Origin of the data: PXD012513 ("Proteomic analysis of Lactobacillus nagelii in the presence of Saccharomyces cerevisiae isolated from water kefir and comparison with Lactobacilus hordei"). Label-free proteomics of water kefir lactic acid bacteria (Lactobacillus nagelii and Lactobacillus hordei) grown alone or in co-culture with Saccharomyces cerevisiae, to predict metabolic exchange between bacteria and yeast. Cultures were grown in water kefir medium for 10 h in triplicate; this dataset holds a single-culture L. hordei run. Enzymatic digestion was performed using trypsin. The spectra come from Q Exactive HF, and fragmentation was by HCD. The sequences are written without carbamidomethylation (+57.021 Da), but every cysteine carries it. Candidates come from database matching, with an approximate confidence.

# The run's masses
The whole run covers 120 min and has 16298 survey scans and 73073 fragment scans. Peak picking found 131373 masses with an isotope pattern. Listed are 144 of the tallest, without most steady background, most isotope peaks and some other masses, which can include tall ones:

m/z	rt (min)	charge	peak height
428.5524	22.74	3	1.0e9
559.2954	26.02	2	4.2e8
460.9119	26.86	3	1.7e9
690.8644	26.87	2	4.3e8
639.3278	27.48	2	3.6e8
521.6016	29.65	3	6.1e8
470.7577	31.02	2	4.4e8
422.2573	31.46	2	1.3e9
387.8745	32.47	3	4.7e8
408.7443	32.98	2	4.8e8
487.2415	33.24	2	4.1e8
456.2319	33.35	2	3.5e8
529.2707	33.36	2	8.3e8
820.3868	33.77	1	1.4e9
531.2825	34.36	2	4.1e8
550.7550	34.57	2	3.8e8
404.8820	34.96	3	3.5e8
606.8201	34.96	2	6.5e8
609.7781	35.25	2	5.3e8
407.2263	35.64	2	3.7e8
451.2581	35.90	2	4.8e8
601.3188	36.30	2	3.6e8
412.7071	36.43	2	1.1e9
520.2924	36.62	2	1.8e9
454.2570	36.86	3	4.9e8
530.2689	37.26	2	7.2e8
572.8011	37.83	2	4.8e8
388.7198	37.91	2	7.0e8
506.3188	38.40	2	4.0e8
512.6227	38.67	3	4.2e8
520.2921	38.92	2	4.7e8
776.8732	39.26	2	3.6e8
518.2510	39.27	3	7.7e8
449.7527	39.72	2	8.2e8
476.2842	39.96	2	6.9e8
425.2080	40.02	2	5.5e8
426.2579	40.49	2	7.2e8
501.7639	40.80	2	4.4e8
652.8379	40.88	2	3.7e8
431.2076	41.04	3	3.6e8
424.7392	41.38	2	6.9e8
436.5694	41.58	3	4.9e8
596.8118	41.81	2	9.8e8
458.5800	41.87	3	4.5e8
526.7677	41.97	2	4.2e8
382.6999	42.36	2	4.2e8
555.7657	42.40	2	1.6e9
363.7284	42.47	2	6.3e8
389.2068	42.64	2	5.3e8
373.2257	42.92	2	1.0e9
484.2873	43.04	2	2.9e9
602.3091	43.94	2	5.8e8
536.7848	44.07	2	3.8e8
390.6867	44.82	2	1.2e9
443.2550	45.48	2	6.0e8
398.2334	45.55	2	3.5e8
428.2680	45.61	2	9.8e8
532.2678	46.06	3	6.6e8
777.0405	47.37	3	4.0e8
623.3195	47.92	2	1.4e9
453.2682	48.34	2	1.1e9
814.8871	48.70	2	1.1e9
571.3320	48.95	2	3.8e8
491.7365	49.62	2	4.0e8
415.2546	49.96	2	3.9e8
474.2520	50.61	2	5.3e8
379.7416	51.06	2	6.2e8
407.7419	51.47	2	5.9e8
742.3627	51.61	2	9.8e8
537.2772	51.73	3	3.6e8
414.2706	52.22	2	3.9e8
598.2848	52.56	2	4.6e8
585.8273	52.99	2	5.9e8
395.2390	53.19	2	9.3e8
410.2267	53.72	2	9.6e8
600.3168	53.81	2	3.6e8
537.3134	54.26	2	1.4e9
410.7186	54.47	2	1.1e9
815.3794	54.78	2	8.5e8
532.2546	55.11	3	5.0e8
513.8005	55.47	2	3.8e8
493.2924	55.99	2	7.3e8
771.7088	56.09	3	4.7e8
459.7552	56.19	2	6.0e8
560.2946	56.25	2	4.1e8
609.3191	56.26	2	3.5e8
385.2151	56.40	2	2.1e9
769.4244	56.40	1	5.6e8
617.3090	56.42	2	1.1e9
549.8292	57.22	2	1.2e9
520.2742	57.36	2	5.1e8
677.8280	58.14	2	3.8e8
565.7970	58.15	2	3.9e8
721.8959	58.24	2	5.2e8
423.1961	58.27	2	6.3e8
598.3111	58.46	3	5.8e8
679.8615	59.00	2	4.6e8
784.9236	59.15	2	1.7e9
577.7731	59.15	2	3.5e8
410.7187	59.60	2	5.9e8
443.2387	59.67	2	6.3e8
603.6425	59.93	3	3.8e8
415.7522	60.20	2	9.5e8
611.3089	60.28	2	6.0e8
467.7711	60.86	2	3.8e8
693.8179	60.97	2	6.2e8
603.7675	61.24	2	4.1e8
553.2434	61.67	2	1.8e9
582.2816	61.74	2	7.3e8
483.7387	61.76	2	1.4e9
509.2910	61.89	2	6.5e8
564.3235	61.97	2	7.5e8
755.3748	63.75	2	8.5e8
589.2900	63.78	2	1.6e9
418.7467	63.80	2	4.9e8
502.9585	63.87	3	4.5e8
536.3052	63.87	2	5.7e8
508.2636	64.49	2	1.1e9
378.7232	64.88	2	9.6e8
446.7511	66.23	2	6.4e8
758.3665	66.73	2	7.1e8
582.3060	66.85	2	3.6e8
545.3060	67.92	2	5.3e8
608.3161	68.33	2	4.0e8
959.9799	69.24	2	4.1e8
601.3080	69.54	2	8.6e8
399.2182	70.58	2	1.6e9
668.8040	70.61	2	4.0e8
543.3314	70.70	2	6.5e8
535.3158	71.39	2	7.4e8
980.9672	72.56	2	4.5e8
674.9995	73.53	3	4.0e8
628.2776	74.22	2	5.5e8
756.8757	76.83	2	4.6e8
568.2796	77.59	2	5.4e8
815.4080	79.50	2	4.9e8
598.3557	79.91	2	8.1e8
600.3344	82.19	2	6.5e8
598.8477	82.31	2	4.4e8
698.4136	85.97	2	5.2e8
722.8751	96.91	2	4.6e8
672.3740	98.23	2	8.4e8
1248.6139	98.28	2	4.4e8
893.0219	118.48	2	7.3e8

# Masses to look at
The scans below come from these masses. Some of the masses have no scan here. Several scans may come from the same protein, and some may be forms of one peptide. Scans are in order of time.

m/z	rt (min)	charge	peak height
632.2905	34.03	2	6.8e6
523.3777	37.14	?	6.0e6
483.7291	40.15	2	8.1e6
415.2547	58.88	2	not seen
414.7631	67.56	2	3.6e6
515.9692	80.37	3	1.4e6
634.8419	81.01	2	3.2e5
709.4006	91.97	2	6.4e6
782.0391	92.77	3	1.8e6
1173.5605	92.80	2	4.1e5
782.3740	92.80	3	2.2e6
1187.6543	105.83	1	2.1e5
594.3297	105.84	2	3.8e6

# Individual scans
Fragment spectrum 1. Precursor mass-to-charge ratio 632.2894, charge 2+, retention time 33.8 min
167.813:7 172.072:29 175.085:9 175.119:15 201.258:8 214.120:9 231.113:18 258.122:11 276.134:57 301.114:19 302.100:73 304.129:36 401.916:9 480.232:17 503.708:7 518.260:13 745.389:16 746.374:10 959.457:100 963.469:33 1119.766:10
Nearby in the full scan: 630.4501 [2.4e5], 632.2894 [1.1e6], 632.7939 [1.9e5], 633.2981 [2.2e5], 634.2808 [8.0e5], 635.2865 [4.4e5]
Proposed sequence: NGESMNSLQQR
Chance of being right: 0.90
Peak assignments: y1 at 175.119, y6 at 745.389, y8 at 963.469, b2 at 172.072, b3 at 301.114

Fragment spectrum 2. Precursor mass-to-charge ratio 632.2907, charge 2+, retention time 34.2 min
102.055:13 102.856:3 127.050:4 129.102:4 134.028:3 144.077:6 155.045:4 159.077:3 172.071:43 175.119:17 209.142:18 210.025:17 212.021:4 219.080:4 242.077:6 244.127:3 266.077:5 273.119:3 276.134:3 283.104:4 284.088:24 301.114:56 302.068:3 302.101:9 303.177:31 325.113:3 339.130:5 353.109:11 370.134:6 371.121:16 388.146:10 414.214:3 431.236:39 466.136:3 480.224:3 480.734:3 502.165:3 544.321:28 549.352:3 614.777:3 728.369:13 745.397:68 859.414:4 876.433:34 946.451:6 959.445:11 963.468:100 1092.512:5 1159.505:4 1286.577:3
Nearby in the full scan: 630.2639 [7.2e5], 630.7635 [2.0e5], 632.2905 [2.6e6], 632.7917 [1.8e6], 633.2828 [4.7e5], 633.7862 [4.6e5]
Same precursor as scan 1 and at about the same time. Recurring here: that scan's b2, b3, y1, y6 and y8.
Proposed sequence: NGESMNSLQQR
Chance of being right: 0.99
Peak assignments: y1 at 175.119, y2 at 303.177, y3 at 431.236, y4 at 544.321, y6 at 745.397, y7 at 876.433, y8 at 963.468, y9 at 1092.512, b2 at 172.071, b3 at 301.114, b4 at 388.146, y6-17 at 728.369, y7-17 at 859.414, b2-17 at 155.045, b3-18 at 283.104, b3-17 at 284.088, b4-18 at 370.134, b4-17 at 371.121, b5-17 at 502.165, a2 at 144.077, a3 at 273.119, SM internal at 219.080, Imm-E at 102.055

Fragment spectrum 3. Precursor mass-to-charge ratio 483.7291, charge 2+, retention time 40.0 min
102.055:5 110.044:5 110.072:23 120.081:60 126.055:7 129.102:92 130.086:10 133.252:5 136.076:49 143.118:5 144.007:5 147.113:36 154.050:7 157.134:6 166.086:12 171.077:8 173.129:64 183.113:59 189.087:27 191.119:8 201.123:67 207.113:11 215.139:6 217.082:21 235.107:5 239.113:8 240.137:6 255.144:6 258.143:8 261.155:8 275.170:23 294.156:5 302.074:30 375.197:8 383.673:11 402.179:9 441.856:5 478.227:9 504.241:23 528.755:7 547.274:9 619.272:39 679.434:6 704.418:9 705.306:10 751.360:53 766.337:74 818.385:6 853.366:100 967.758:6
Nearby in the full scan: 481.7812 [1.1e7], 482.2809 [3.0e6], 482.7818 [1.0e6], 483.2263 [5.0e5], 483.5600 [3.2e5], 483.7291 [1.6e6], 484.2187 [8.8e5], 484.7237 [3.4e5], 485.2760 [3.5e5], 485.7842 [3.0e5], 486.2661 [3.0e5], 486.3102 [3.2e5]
Proposed sequence: ISFDENNK
Chance of being right: 0.99
Peak assignments: y1 at 147.113, y2 at 261.155, y3 at 375.197, y4 at 504.241, y5 at 619.272, y6 at 766.337, y6^2+ at 383.673, y7 at 853.366, b2 at 201.123, y1-18 at 129.102, y1-17 at 130.086, b2-18 at 183.113, a2 at 173.129, SF-28 internal at 207.113, SF internal at 235.107, Imm-E at 102.055, Imm-F at 120.081

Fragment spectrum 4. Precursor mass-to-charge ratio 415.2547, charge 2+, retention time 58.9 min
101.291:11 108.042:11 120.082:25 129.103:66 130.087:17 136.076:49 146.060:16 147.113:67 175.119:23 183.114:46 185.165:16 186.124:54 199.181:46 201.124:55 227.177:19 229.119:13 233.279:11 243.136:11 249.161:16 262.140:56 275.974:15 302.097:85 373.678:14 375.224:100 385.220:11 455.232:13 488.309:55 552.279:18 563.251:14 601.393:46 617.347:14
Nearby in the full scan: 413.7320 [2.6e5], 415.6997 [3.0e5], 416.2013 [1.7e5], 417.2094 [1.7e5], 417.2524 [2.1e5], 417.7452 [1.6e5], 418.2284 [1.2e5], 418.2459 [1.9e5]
Proposed sequence: EVLIIDK
Chance of being right: 0.90
Peak assignments: y1 at 147.113, y2 at 262.140, y3 at 375.224, y4 at 488.309, y5 at 601.393, b2 at 229.119, y1-18 at 129.103, y1-17 at 130.087, a2 at 201.124, LI-28 internal at 199.181, LI internal at 227.177

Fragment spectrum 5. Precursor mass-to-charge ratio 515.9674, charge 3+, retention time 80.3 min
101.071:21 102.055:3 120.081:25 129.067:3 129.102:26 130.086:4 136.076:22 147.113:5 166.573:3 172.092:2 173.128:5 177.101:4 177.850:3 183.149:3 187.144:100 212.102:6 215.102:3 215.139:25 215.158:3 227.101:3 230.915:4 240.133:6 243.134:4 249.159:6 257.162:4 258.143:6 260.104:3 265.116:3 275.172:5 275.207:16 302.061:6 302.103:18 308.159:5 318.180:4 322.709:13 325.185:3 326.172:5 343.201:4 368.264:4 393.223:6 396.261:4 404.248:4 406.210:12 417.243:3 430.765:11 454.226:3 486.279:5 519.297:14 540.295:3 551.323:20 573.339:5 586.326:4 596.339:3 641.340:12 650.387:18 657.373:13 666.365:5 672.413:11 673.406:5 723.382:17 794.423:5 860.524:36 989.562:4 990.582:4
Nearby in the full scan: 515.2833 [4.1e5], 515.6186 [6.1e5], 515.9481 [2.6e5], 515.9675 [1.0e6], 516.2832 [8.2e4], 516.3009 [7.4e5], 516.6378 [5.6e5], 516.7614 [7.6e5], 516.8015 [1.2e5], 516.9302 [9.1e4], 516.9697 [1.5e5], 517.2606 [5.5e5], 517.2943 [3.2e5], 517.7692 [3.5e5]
Proposed sequence: TLQTIEPLVFEKK
Chance of being right: 0.99
Peak assignments: y1 at 147.113, y2 at 275.207, y3 at 404.248, y4 at 551.323, y5 at 650.387, y7 at 860.524, y7^2+ at 430.765, y8 at 989.562, b2 at 215.139, b3 at 343.201, y1-18 at 129.102, y1-17 at 130.086, y8-18^2+ at 486.279, y11-18^2+ at 657.373, b3-18 at 325.185, b3-17 at 326.172, b5-17 at 540.295, a2 at 187.144, EP internal at 227.101, EK-18 internal at 240.133, IE internal at 243.134, EK internal at 258.143, PLVFE internal at 586.326, Imm-Q at 101.071, Imm-E at 102.055, Imm-F at 120.081

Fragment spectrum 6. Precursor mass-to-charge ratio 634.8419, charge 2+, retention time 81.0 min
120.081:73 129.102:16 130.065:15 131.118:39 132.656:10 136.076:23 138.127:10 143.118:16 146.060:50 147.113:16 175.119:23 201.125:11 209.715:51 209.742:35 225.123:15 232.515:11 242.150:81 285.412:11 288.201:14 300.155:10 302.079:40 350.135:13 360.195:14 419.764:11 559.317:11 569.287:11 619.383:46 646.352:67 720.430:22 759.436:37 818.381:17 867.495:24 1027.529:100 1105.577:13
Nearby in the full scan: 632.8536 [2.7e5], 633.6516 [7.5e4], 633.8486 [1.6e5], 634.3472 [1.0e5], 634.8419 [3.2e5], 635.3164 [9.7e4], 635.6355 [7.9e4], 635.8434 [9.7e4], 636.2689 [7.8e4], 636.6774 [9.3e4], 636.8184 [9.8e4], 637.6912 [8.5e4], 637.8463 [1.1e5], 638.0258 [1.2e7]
Proposed sequence: LQCFTPYVLK
Chance of being right: 0.85
Peak assignments: y1 at 147.113, y5 at 619.383, y6 at 720.430, y7 at 867.495, y8 at 1027.529, b2 at 242.150, y1-18 at 129.102, y9-18^2+ at 569.287, b2-17 at 225.123, PYV internal at 360.195, Imm-F at 120.081, Imm-Y at 136.076

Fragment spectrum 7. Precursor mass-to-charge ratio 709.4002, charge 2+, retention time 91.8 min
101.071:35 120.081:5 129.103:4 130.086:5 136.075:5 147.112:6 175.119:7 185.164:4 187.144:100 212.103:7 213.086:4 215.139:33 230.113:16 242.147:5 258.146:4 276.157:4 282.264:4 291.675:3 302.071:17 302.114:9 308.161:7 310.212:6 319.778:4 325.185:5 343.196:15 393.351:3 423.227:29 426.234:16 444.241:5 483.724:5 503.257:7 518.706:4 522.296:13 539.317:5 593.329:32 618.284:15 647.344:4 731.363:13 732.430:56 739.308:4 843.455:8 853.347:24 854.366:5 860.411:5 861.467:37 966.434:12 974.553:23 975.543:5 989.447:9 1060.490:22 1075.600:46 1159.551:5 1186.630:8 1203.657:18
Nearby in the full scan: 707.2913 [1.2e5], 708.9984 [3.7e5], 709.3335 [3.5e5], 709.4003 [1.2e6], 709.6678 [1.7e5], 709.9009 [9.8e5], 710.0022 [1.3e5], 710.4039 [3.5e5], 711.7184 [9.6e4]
Compared with scan 5, this peptide measures about 128.09 Da lighter. Shared peaks include scan 5's b2, b3 and y1. Moved by the same mass: that scan's y3 to 276.157 (y2 here), y4 to 423.227 (y3 here), y5 to 522.296 (y4 here), y7 to 732.430 (y6 here), y8 to 861.467 (y7 here).
Proposed sequence: TLQTIEPLVFEK
Chance of being right: 0.99
Peak assignments: y1 at 147.112, y2 at 276.157, y3 at 423.227, y4 at 522.296, y6 at 732.430, y7 at 861.467, y8 at 974.553, y9 at 1075.600, y10 at 1203.657, b2 at 215.139, b3 at 343.196, b4 at 444.241, y1-18 at 129.103, y1-17 at 130.086, y2-18 at 258.146, y7-18 at 843.455, y10-17 at 1186.630, y10-18^2+ at 593.329, b3-18 at 325.185, b4-18 at 426.234, b5-18 at 539.317, a2 at 187.144, QT-18 internal at 212.103, QT internal at 230.113, LQ internal at 242.147, PLV internal at 310.212, Imm-Q at 101.071, Imm-F at 120.081
Apparently also in the isolation window: HLPEDM[Oxidation]NLVAEEIDEQAR [z=3] - y1 at 175.119, y4 at 503.257, y5 at 618.284, y6 at 731.363, b6 at 739.308, b7 at 853.347, y7 at 860.411, b8 at 966.434, y8 at 989.447, y9 at 1060.490, y10 at 1159.551

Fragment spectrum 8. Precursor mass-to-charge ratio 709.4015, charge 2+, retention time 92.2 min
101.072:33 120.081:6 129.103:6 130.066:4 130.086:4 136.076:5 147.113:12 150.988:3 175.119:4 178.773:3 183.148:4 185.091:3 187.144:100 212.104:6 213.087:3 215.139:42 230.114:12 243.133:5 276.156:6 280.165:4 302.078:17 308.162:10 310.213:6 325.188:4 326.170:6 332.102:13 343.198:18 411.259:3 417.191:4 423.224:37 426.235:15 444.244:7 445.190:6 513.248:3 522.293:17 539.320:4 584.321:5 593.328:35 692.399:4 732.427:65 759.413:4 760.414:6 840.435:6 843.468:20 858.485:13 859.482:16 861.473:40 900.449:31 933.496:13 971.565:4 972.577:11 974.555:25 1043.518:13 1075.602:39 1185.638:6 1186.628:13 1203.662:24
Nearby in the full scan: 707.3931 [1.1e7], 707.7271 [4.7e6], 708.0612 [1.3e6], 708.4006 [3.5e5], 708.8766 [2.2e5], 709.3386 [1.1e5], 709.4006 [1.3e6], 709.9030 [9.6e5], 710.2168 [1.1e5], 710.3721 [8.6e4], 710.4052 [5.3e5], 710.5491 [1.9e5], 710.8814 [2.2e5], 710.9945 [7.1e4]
Same precursor as scan 7 and at about the same time. Recurring here: scan 7's y2, y3, y4, y6, y7, y8, y9 and y10.
Proposed sequence: TLQTIEPLVFEK
Chance of being right: 0.99
Peak assignments: y1 at 147.113, y2 at 276.156, y3 at 423.224, y4 at 522.293, y6 at 732.427, y7 at 861.473, y8 at 974.555, y9 at 1075.602, y10 at 1203.662, b2 at 215.139, b3 at 343.198, b4 at 444.244, y1-18 at 129.103, y1-17 at 130.086, y7-18 at 843.468, y10-17 at 1186.628, y10-18^2+ at 593.328, b3-18 at 325.188, b3-17 at 326.170, b4-18 at 426.235, b5-18 at 539.320, a2 at 187.144, QT-18 internal at 212.104, QT internal at 230.114, IE internal at 243.133, PLV internal at 310.213, Imm-Q at 101.072, Imm-F at 120.081

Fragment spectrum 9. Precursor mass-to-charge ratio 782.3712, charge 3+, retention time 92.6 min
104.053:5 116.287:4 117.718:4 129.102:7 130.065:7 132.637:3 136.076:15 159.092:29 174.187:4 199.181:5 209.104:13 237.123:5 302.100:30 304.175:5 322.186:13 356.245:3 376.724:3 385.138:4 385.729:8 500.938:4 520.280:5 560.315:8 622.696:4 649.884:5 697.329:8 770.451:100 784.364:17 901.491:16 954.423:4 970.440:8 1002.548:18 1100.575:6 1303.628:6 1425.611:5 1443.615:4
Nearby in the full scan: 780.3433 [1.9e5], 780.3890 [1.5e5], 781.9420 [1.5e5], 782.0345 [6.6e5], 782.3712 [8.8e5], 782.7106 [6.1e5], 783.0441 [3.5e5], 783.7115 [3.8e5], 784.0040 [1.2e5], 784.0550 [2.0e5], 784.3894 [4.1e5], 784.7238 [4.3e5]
Proposed sequence: HALPDYSWADDATMPLTQVGR with an M+1 precursor
Chance of being right: 0.99
Peak assignments: y5 at 560.315, y7 at 770.451, y7^2+ at 385.729, y8 at 901.491, y9 at 1002.548, y12 at 1303.628, b2 at 209.104, b3 at 322.186, b6 at 697.329, b7 at 784.364, b8 at 970.440, b13 at 1443.615, y7-18^2+ at 376.724, b3-18 at 304.175, b13-18 at 1425.611, ADD internal at 302.100, Imm-M at 104.053, Imm-Y at 136.076, Imm-W at 159.092

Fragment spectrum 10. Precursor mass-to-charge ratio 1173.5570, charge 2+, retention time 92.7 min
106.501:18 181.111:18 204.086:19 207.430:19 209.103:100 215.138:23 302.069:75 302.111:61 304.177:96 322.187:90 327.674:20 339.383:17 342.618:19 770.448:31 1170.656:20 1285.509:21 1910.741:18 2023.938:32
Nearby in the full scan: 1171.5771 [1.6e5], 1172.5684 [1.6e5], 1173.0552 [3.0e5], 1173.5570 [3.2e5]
Proposed sequence: HALPDYSWADDATMPLTQVGR with an M+2 precursor
Chance of being right: 0.60
Peak assignments: y7 at 770.448, b2 at 209.103, b3 at 322.187, b3-18 at 304.177, a2 at 181.111, LT internal at 215.138

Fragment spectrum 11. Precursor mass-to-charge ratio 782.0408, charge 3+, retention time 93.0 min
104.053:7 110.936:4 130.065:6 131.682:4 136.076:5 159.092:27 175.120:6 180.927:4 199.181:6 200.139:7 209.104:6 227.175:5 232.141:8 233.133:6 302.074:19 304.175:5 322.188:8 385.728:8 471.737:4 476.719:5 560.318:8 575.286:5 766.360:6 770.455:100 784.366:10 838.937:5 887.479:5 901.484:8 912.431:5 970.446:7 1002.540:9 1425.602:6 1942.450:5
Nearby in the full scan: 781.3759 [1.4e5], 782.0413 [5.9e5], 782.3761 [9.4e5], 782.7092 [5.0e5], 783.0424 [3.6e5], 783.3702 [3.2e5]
Proposed sequence: HALPDYSWADDATMPLTQVGR
Chance of being right: 0.99
Peak assignments: y1 at 175.120, y2 at 232.141, y5 at 560.318, y7 at 770.455, y7^2+ at 385.728, y8 at 901.484, y9 at 1002.540, b2 at 209.104, b3 at 322.188, b7 at 784.366, b8 at 970.446, b3-18 at 304.175, b7-18 at 766.360, b8-18^2+ at 476.719, b13-18 at 1425.602, Imm-M at 104.053, Imm-Y at 136.076, Imm-W at 159.092

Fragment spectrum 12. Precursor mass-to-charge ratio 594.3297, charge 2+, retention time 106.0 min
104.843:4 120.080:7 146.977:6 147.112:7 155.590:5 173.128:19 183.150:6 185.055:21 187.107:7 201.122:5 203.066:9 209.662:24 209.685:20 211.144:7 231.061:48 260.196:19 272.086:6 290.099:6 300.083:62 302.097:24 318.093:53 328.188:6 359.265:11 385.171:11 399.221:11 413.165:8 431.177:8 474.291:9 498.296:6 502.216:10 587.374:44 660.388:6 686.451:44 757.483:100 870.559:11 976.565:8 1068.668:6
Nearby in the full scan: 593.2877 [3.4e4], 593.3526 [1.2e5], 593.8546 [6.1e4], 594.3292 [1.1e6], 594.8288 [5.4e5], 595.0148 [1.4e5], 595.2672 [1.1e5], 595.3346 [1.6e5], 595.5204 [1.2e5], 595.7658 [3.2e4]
Proposed sequence: DDSLAVLDVLK
Chance of being right: 0.99
Peak assignments: y1 at 147.112, y2 at 260.196, y3 at 359.265, y4 at 474.291, y5 at 587.374, y6 at 686.451, y7 at 757.483, y8 at 870.559, b2 at 231.061, b3 at 318.093, b4 at 431.177, b5 at 502.216, b3-18 at 300.083, b4-18 at 413.165, a2 at 203.066, a3 at 290.099, SL-28 internal at 173.128, SL internal at 201.122, VLD internal at 328.188, AVLD internal at 399.221

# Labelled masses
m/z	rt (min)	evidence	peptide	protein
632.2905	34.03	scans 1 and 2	NGESMNSLQQR	Histidine phosphatase (A0A3S6QRA2)
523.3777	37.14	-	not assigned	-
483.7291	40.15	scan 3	ISFDENNK	Histidine phosphatase (A0A3S6QRA2)
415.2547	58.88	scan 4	EVLIIDK	Histidine phosphatase (A0A3S6QRA2)
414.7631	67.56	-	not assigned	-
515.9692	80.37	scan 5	TLQTIEPLVFEKK	Histidine phosphatase (A0A3S6QRA2)
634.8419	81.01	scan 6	LQCFTPYVLK	Histidine phosphatase (A0A3S6QRA2)
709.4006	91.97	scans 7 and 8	TLQTIEPLVFEK	Histidine phosphatase (A0A3S6QRA2)
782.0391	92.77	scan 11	HALPDYSWADDATMPLTQVGR	Histidine phosphatase (A0A3S6QRA2)
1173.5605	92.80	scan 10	HALPDYSWADDATMPLTQVGR with an M+2 precursor (uncertain)	Histidine phosphatase (A0A3S6QRA2), if the peptide is right
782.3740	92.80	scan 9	HALPDYSWADDATMPLTQVGR with an M+1 precursor	Histidine phosphatase (A0A3S6QRA2)
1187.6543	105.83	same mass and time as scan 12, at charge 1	DDSLAVLDVLK	Histidine phosphatase (A0A3S6QRA2)
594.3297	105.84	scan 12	DDSLAVLDVLK	Histidine phosphatase (A0A3S6QRA2)

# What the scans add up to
- Scans 1, 2, 3, 4, 5, 6, 7, 8, 9, 11 and 12: 8 peptides of Histidine phosphatase (BSQ49_10835, A0A3S6QRA2, Liquorilactobacillus hordei). These scans cover residues 13-44, 59-71, 109-119, 164-181 and 187-193 of its 194 residues. Scan 10 may belong here too.